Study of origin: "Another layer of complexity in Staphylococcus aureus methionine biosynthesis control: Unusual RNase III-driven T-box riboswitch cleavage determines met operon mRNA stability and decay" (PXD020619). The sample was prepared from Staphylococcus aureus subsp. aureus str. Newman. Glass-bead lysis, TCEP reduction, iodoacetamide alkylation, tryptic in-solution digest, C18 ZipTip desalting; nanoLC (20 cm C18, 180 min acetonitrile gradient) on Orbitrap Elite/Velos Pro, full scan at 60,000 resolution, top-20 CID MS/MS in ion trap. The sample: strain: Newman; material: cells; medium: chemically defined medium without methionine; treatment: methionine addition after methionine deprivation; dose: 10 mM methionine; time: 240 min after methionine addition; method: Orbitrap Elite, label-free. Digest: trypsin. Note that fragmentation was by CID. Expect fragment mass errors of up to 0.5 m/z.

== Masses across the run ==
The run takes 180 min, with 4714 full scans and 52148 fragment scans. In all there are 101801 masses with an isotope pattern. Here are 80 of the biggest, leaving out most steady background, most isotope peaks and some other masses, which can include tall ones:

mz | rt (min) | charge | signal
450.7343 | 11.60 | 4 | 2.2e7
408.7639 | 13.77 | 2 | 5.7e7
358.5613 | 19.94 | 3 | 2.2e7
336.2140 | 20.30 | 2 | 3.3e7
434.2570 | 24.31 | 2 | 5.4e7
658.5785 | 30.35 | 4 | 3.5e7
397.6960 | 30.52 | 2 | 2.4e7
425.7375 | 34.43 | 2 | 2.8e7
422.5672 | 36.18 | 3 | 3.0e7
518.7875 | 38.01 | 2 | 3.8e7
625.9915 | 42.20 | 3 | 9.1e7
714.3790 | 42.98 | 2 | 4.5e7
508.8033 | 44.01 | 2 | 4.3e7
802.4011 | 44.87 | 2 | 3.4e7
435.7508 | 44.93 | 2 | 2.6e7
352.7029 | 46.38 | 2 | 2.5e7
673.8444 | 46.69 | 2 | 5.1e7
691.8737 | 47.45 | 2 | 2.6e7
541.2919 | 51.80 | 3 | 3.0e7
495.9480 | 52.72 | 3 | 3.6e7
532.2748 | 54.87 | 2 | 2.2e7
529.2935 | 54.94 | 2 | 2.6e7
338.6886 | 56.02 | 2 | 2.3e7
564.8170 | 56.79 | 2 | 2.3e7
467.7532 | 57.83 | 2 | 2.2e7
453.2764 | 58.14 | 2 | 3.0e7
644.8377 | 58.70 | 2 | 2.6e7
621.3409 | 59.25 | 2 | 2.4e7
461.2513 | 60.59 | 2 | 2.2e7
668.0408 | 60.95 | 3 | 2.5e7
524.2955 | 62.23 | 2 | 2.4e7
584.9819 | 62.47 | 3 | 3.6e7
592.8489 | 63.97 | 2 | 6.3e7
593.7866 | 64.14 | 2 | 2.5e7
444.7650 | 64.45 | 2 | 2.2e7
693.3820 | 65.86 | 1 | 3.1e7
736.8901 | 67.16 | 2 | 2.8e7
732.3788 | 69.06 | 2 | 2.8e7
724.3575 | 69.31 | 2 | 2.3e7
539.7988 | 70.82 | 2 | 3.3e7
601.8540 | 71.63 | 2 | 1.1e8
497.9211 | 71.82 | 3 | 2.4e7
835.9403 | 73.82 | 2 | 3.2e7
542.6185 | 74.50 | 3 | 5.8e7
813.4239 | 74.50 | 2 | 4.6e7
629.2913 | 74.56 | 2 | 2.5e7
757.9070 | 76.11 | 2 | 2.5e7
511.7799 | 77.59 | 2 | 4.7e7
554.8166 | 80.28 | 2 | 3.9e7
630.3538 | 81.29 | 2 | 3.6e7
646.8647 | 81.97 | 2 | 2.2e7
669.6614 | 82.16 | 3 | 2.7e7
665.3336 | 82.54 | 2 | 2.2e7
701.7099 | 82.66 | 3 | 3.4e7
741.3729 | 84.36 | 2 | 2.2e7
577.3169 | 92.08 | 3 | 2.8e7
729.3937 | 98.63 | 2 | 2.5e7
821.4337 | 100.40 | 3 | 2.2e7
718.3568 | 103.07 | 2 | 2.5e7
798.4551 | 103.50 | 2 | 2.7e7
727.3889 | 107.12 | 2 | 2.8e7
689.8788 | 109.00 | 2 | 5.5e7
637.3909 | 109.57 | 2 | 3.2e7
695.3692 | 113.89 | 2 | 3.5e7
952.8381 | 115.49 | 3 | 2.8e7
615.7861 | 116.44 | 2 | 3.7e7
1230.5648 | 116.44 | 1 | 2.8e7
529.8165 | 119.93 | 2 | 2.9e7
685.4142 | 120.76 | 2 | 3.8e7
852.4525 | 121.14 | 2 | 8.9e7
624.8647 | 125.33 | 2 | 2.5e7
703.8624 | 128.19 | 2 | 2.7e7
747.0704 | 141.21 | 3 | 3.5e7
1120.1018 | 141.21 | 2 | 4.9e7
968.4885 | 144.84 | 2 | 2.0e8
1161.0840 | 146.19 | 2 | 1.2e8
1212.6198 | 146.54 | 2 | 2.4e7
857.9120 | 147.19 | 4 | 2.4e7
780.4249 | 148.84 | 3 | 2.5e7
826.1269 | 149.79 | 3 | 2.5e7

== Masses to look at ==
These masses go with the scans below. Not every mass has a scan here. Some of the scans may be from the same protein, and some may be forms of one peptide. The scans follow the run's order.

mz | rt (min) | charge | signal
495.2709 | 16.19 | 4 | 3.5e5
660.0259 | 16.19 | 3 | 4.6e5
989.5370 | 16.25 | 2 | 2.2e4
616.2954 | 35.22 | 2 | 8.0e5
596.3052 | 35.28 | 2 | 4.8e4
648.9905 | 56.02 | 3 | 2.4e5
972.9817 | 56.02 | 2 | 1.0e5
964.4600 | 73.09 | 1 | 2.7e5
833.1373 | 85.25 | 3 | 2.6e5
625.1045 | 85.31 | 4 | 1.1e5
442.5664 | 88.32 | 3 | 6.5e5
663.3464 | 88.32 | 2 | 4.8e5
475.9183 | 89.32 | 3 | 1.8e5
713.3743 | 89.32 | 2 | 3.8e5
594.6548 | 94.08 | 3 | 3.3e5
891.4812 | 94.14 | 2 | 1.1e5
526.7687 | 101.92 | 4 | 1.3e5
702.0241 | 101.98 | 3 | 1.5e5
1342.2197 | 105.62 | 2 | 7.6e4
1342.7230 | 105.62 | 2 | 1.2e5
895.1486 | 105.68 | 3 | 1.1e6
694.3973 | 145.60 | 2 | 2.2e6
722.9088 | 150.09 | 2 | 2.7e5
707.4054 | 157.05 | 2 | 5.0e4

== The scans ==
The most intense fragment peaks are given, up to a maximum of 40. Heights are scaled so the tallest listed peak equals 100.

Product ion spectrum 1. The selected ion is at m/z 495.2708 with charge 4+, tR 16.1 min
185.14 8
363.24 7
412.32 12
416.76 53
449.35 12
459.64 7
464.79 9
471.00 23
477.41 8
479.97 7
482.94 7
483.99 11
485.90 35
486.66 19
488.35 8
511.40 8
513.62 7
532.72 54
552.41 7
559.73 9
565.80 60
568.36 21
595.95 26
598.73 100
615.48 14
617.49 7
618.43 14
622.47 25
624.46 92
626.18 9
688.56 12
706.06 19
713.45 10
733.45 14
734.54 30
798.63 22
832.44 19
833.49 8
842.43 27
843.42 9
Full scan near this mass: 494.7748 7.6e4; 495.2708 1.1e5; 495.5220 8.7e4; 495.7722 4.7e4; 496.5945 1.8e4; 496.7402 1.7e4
Peptide call: KIAVVGYGSQGHAHAQNLK
Match probability: 99%
Peak labels: 412.32 is b4, 416.76 is y12+++, 459.64 is y8++, 471.00 is y13+++, 488.35 is y9++, 511.40 is b5, 552.41 is y10++, 568.36 is b6, 595.95 is y11++, 615.48 is y12-H2O++, 617.49 is y18+++, 624.46 is y12++, 706.06 is y13++, 713.45 is b7-H2O, 734.54 is y14++

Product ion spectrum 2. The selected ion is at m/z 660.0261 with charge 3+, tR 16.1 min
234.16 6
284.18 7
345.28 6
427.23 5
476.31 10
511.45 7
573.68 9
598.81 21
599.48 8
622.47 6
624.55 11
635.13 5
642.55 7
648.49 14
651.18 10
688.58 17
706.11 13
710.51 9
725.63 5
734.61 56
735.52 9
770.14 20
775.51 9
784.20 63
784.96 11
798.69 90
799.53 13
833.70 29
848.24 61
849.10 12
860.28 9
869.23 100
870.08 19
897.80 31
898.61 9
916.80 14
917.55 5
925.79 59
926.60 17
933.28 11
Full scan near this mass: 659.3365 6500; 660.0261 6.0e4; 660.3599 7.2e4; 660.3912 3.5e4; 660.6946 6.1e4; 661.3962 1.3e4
Same neutral mass as scan 1, in a different charge state and at about the same time. Recurring here: that scan's b5, y12++, y13++ and y14++.
Peptide call: KIAVVGYGSQGHAHAQNLK
Match probability: 99%
Peak labels: 511.45 is b5, 599.48 is b12++, 624.55 is y12++, 635.13 is b13++, 706.11 is y13++, 710.51 is y6, 734.61 is y14++, 784.20 is y15++, 833.70 is y16++, 860.28 is b17++ or y17-H2O++, 869.23 is y17++, 916.80 is b18++ or y18-H2O++, 925.79 is y18++

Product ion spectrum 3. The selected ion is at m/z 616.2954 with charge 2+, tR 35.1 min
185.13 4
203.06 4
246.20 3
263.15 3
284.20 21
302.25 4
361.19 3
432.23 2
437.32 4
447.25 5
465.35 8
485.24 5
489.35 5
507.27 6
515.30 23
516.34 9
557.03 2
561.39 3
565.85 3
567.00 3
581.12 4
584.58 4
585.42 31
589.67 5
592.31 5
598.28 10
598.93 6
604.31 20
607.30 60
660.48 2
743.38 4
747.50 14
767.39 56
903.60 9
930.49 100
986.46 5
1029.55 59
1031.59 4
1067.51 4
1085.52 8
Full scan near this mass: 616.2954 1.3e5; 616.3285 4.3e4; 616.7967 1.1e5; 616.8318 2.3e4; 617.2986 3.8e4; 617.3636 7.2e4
Peptide call: TTVYYDQDVK
Match probability: 99%
Peak labels: 185.13 is b2-H2O, 203.06 is b2, 246.20 is y2, 284.20 is b3-H2O, 302.25 is b3, 361.19 is y3, 437.32 is a4, 447.25 is b4-H2O, 465.35 is b4, 489.35 is y4, 515.30 is y8++, 565.85 is y9++, 604.31 is y5, 607.30 is prec-H2O++, 743.38 is b6, 767.39 is y6, 930.49 is y7, 986.46 is b8, 1029.55 is y8, 1067.51 is b9-H2O, 1085.52 is b9

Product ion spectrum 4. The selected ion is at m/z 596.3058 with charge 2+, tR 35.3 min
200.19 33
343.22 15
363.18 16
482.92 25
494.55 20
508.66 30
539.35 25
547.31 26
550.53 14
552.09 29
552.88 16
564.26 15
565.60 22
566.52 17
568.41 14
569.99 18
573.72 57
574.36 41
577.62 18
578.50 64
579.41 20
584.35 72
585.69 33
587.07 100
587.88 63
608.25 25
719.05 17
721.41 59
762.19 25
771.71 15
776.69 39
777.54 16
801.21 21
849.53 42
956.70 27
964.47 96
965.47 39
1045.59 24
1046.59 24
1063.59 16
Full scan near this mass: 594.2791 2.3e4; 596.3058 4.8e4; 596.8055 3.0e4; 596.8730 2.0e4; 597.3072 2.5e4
Peptide call: [Carbamidomethyl]-GLDKLNMSEK
Match probability: 85%
Peak labels: 200.19 is a2, 343.22 is b3, 363.18 is y3, 482.92 is y8++, 539.35 is y9++, 584.35 is b5, 587.07 is prec-H2O++, 608.25 is y5, 721.41 is y6, 849.53 is y7, 964.47 is y8, 965.47 is y8 isotope, 1045.59 is b9

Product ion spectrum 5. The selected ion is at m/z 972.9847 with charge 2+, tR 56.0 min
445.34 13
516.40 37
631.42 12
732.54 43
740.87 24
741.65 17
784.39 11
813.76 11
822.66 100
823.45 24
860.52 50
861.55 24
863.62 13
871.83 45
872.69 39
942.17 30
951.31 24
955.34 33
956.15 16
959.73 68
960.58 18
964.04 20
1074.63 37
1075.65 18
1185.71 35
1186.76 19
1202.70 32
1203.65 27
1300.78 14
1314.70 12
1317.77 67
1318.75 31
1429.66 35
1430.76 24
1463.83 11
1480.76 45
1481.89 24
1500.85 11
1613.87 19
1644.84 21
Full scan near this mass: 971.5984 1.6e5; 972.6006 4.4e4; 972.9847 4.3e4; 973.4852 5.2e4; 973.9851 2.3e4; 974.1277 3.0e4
Compared with scan 3, the neutral mass is about 713.38 Da heavier. Shifted by that mass: scan 3's y2 to 959.73 (y9 here), y3 to 1074.63 (y10 here), y4 to 1202.70 (y11 here), y5 to 1317.77 (y12 here), y6 to 1480.76 (y13 here).
Peptide call: TTVYYDQDVKTDALQGK
Match probability: 99%
Peak labels: 445.34 is y4, 516.40 is y5, 631.42 is y6, 732.54 is y7, 740.87 is y13++, 822.66 is y14++, 860.52 is y8, 861.55 is y8 isotope, 871.83 is y15++ or b15++, 959.73 is y9, 960.58 is y9 isotope, 964.04 is prec-H2O++, 1074.63 is y10, 1075.65 is y10 isotope, 1202.70 is y11, 1203.65 is y11 isotope, 1300.78 is y12-NH3, 1314.70 is b11, 1317.77 is y12, 1318.75 is y12 isotope, 1429.66 is b12, 1430.76 is b12 isotope, 1463.83 is y13-NH3, 1480.76 is y13, 1481.89 is y13 isotope, 1500.85 is b13, 1613.87 is b14

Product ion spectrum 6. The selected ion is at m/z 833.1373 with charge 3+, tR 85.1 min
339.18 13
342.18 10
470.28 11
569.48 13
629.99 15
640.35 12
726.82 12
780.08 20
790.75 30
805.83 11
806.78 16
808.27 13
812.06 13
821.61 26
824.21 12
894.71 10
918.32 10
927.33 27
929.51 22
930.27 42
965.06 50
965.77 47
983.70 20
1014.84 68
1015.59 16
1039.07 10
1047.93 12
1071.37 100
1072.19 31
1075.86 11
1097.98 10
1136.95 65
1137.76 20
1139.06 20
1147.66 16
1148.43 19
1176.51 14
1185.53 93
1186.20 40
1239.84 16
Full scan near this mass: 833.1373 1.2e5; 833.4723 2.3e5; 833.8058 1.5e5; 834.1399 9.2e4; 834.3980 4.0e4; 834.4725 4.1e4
Peptide call: KPMLVAADIYRPAAINQLQTVGK
Match probability: 99%
Peak labels: 339.18 is b3-H2O, 470.28 is b4 or b9++, 569.48 is b5, 629.99 is b11++, 640.35 is b6, 780.08 is y14++, 790.75 is y22+++, 805.83 is b15++, 927.33 is b17++, 929.51 is y17++, 965.06 is y18++, 983.70 is b18++, 1014.84 is y19++, 1047.93 is b19++, 1071.37 is y20++ or y10, 1097.98 is b20++, 1136.95 is y21++, 1147.66 is b21++, 1185.53 is y22++, 1239.84 is y12

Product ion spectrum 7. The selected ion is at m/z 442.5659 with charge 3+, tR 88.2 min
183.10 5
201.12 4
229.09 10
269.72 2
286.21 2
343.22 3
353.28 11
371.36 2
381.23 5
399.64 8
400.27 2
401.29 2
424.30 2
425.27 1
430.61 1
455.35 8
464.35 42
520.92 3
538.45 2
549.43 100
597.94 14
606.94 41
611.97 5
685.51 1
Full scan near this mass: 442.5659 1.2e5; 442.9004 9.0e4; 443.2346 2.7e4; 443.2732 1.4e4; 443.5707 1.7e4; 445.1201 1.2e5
Peptide call: LDGLELFHPER
Match probability: 99%
Peak labels: 229.09 is b2, 343.22 is y5++, 381.23 is b4-H2O, 401.29 is y3, 455.35 is y7-H2O++, 464.35 is y7++, 520.92 is y8++, 549.43 is y9++, 597.94 is y10-H2O++, 606.94 is y10++, 685.51 is y5

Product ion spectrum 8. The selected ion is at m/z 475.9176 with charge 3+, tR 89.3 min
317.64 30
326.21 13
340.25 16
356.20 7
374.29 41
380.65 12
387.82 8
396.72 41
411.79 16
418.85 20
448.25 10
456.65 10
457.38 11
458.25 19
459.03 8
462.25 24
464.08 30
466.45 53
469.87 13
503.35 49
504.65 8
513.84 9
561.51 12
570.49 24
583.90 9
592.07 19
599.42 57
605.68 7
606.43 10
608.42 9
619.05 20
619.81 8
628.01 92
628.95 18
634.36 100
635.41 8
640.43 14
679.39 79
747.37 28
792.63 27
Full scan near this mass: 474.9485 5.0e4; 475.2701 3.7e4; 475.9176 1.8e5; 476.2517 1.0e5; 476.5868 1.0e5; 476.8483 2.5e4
Peptide call: LHIDEALMNELK
Match probability: 99%
Peak labels: 340.25 is b6++, 374.29 is y6++, 387.82 is b7-H2O++, 396.72 is b7++, 462.25 is b8++, 503.35 is y4, 583.90 is b10++, 608.42 is b5, 634.36 is y5, 635.41 is y5 isotope, 640.43 is b11++, 679.39 is b6, 747.37 is y6

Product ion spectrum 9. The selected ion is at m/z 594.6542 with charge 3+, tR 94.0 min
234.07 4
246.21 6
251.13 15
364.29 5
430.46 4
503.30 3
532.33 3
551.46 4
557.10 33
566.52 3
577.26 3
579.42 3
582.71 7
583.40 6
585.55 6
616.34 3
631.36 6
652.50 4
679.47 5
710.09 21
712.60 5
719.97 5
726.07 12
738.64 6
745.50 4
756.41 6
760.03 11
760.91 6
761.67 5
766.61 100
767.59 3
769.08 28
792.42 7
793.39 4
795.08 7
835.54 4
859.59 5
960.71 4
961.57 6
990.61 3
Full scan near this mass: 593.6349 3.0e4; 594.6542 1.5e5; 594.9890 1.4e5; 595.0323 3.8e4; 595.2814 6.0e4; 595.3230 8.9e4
Compared with scan 8, the neutral mass is about 356.21 Da heavier. The peaks in common include that scan's b6. Moved by the same mass: scan 8's y4 to 859.59 (y7 here), y5 to 990.61 (y8 here).
Peptide call: LHIDEALMNELKEVK
Match probability: 99%
Peak labels: 246.21 is y2, 251.13 is b2, 364.29 is b3, 430.46 is y7++, 503.30 is y4, 557.10 is y14+++, 616.34 is y5, 652.50 is y11++, 679.47 is b6, 710.09 is y12++, 745.50 is y6, 760.03 is b13-H2O++, 766.61 is y13++, 769.08 is b13++, 792.42 is b7, 793.39 is b7 isotope, 859.59 is y7, 990.61 is y8

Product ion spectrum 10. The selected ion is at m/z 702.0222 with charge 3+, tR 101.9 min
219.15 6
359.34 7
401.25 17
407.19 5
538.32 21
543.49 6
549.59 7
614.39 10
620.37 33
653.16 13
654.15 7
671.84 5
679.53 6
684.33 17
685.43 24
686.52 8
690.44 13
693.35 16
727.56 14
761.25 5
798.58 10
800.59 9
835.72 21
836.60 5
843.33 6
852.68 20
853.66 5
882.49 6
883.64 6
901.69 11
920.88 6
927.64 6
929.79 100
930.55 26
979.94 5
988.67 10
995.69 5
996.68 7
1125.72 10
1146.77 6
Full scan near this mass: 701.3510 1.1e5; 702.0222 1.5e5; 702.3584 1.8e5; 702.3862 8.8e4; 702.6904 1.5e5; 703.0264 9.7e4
Compared with scan 7, the neutral mass is about 778.37 Da heavier. Recurring here: that scan's y3, y5 and y9++.
Peptide call: FVGMSEKLDGLELFHPER
Match probability: 99%
Peak labels: 219.15 is a2, 401.25 is y3, 407.19 is a4, 538.32 is y4, 549.59 is y9++, 620.37 is y16+++, 653.16 is y17+++, 685.43 is y5, 686.52 is y5 isotope, 727.56 is y12++, 798.58 is y6, 835.72 is y14++, 852.68 is b15++, 927.64 is y7, 929.79 is y16++

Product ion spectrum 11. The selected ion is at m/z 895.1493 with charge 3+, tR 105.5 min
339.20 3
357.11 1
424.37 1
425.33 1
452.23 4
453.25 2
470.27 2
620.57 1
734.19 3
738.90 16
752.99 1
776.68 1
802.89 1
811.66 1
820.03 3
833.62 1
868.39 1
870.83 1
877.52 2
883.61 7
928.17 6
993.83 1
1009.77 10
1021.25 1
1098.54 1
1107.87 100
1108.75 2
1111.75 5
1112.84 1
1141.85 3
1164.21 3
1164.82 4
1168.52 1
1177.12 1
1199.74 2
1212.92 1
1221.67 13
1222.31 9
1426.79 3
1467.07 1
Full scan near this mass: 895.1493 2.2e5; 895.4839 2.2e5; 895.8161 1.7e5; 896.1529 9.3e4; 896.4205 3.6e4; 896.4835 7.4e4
Peptide call: QIDIPVYSEGDQVKPQQIVTNALK
Match probability: 90%
Peak labels: 339.20 is b3-H2O, 452.23 is b4-H2O, 453.25 is b4-H2O isotope, 734.19 is y13++, 738.90 is y20+++, 820.03 is y15++, 928.17 is y17++, 1009.77 is y18++, 1107.87 is y20++, 1164.21 is y21++, 1199.74 is b11-H2O, 1221.67 is y22++ or y11-H2O, 1426.79 is b13-H2O

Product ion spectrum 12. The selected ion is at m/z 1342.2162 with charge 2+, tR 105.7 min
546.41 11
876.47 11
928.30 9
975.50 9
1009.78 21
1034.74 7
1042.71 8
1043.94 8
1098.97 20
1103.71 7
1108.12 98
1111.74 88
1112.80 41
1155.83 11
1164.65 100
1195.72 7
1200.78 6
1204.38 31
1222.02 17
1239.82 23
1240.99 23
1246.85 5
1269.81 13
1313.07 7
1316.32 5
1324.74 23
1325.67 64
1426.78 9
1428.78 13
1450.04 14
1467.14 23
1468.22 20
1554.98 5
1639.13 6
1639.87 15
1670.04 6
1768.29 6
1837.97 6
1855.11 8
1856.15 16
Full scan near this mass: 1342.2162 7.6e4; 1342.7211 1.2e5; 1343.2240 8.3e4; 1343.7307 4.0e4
Peptide call: QIDIPVYSEGDQVKPQQIVTNALK
Match probability: 90%
Peak labels: 546.41 is y5, 928.30 is y17++, 1009.78 is y18++, 1111.74 is y10, 1112.80 is y10 isotope, 1200.78 is b11-NH3, 1222.02 is y22++, 1239.82 is y11, 1240.99 is y11 isotope, 1426.78 is b13-H2O, 1450.04 is y13-NH3, 1467.14 is y13, 1468.22 is y13 isotope, 1554.98 is b14-H2O, 1639.13 is y15, 1670.04 is b15, 1837.97 is y17-NH3, 1855.11 is y17

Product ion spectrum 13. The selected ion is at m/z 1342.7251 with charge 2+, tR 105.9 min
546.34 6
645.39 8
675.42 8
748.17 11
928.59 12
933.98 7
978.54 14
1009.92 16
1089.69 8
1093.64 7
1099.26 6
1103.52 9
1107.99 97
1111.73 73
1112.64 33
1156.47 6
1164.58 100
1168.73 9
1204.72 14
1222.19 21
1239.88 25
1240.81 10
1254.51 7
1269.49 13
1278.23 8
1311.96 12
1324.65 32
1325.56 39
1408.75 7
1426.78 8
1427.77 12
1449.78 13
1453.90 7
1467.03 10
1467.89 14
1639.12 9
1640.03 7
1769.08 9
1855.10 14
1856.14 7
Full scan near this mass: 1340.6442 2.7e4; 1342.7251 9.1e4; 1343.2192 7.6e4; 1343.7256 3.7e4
Peptide call: QIDIPVYSEGDQVKPQQIVTNALK picked at isotope +1
Match probability: 65%
Lower-ranked matches: QIDIPVYSEGDQ[Deamidated]VKPQQIVTNALK (25%)
Either deamidation, or the instrument picked a heavier isotope.
Peak labels (first sequence): 546.34 is y5, 645.39 is y6, 1009.92 is y18++, 1093.64 is y10-H2O, 1107.99 is y20++, 1111.73 is y10, 1112.64 is y10 isotope, 1164.58 is y21++, 1239.88 is y11, 1240.81 is y11 isotope, 1269.49 is b23++ or y23-H2O++, 1278.23 is y23++, 1426.78 is b13-H2O, 1427.77 is b13-NH3, 1467.03 is y13, 1639.12 is y15, 1640.03 is y15 isotope, 1855.10 is y17, 1856.14 is y17 isotope

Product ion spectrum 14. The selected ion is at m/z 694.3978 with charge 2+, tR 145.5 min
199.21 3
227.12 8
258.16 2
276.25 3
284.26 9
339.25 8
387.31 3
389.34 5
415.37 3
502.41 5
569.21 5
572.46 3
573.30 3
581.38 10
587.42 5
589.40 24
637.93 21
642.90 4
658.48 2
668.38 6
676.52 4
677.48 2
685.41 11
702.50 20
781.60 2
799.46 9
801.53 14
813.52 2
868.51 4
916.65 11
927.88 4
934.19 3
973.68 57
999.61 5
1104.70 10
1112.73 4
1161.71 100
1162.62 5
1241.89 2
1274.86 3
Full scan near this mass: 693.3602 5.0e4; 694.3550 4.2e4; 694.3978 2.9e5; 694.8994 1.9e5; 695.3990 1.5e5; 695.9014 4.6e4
Peptide call: ILGMGDVLSLIEK
Match probability: 99%
Peak labels: 199.21 is a2, 227.12 is b2, 258.16 is y2-H2O, 276.25 is y2, 284.26 is b3, 387.31 is a4, 389.34 is y3, 415.37 is b4, 502.41 is y4, 569.21 is b6-H2O, 581.38 is y11++, 587.42 is b6, 589.40 is y5, 637.93 is y12++, 658.48 is a7, 668.38 is b7-H2O, 702.50 is y6, 781.60 is b8-H2O, 799.46 is b8, 801.53 is y7, 868.51 is b9-H2O, 916.65 is y8, 973.68 is y9, 999.61 is b10, 1104.70 is y10, 1112.73 is b11, 1161.71 is y11, 1162.62 is y11 isotope, 1241.89 is b12, 1274.86 is y12

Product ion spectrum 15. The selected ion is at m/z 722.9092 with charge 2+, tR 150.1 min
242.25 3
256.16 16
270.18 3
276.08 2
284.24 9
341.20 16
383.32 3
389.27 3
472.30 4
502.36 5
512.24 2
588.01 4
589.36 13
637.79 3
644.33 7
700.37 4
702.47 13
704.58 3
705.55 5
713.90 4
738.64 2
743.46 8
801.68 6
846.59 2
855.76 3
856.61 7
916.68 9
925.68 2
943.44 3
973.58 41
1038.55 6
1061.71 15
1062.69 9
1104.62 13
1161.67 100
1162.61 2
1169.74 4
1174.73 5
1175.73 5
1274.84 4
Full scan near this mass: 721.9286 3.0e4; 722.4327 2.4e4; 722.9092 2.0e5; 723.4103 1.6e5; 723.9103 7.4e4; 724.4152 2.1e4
Relative to scan 14, the neutral mass is about 57.02 Da heavier. The peaks in common include scan 14's y5, y6, y7, y8, y9, y10, y11 and y12. Moved by the same mass: that scan's b2 to 284.24, b3 to 341.20, b4 to 472.30, b6 to 644.33, b8 to 856.61.
Peptide call: [Carbamidomethyl]-ILGMGDVLSLIEK
Match probability: 80%
Peak labels: 256.16 is a2, 276.08 is y2, 284.24 is b2, 341.20 is b3, 389.27 is y3, 472.30 is b4, 502.36 is y4, 589.36 is y5, 644.33 is b6, 702.47 is y6, 713.90 is prec-H2O++, 743.46 is b7, 801.68 is y7, 856.61 is b8, 916.68 is y8, 943.44 is b9, 973.58 is y9, 1038.55 is b10-H2O, 1104.62 is y10, 1161.67 is y11, 1162.61 is y11 isotope, 1169.74 is b11, 1274.84 is y12

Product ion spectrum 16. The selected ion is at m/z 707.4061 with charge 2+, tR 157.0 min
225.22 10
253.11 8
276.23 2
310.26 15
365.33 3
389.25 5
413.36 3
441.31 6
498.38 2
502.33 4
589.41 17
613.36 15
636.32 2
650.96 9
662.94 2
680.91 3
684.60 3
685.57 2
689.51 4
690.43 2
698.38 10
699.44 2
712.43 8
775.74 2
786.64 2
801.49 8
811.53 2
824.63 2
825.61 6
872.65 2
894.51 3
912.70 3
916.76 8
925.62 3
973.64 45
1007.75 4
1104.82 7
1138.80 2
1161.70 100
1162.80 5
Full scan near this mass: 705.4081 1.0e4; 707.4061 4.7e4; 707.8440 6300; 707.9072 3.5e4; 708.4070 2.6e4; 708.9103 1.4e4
Relative to scan 14, the neutral mass is about 26.02 Da heavier. Shared peaks include scan 14's y2, y3, y4, y5, y7, y9 and y11. Shifted by that mass: that scan's b2 to 253.11, b3 to 310.26, b4 to 441.31, b6 to 613.36, b8 to 825.61.
Peptide call: [Delta:H(2)C(2)]-ILGMGDVLSLIEK
Match probability: 75%
Peak labels: 225.22 is a2, 253.11 is b2, 276.23 is y2, 310.26 is b3, 389.25 is y3, 413.36 is a4, 441.31 is b4, 498.38 is b5, 502.33 is y4, 589.41 is y5, 613.36 is b6, 698.38 is prec-H2O++, 712.43 is b7, 801.49 is y7, 825.61 is b8, 894.51 is b9-H2O, 912.70 is b9, 973.64 is y9, 1007.75 is b10-H2O, 1138.80 is b11, 1161.70 is y11, 1162.80 is y11 isotope

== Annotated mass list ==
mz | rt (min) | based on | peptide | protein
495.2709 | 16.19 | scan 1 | KIAVVGYGSQGHAHAQNLK | ilvC
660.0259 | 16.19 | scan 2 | KIAVVGYGSQGHAHAQNLK | ilvC
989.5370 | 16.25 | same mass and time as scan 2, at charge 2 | KIAVVGYGSQGHAHAQNLK | ilvC
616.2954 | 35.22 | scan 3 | TTVYYDQDVK | ilvC
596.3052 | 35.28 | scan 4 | [Carbamidomethyl]-GLDKLNMSEK | ffh
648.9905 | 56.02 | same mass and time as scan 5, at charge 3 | TTVYYDQDVKTDALQGK | ilvC
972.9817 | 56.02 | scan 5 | TTVYYDQDVKTDALQGK | ilvC
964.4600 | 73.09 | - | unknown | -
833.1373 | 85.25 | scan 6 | KPMLVAADIYRPAAINQLQTVGK | ffh
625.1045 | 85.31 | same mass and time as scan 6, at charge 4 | KPMLVAADIYRPAAINQLQTVGK | ffh
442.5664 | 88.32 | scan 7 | LDGLELFHPER | ffh
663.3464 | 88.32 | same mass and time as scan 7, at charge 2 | LDGLELFHPER | ffh
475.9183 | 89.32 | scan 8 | LHIDEALMNELK | ffh
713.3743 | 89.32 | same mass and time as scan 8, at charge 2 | LHIDEALMNELK | ffh
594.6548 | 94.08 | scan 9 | LHIDEALMNELKEVK | ffh
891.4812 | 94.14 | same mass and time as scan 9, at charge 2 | LHIDEALMNELKEVK | ffh
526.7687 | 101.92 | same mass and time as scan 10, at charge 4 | FVGMSEKLDGLELFHPER | ffh
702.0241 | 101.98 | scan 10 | FVGMSEKLDGLELFHPER | ffh
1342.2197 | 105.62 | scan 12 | QIDIPVYSEGDQVKPQQIVTNALK | ffh
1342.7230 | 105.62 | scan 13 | QIDIPVYSEGDQVKPQQIVTNALK picked at isotope +1 (uncertain) | ffh
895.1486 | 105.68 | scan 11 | QIDIPVYSEGDQVKPQQIVTNALK | ffh
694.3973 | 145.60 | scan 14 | ILGMGDVLSLIEK | ffh
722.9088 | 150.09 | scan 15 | [Carbamidomethyl]-ILGMGDVLSLIEK (uncertain) | ffh, if the peptide is right
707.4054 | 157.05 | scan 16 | [Delta:H(2)C(2)]-ILGMGDVLSLIEK (uncertain) | ffh, if the peptide is right

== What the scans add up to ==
- Scans 1, 2, 3 and 5: 3 peptides of Ketol-acid reductoisomerase (NADP(+)) (ilvC, A6QIQ2). These scans cover residues 2-37 of its 334 residues.
- Scans 4, 6, 7, 8, 9, 10, 11, 12, 13 and 14: 8 peptides of Signal recognition particle protein (ffh, A0A0H3K7R7). These scans cover residues 132-178, 196-210, 273-290, 295-307 and 362-371 of its 455 residues. Scans 15 and 16 may belong here too.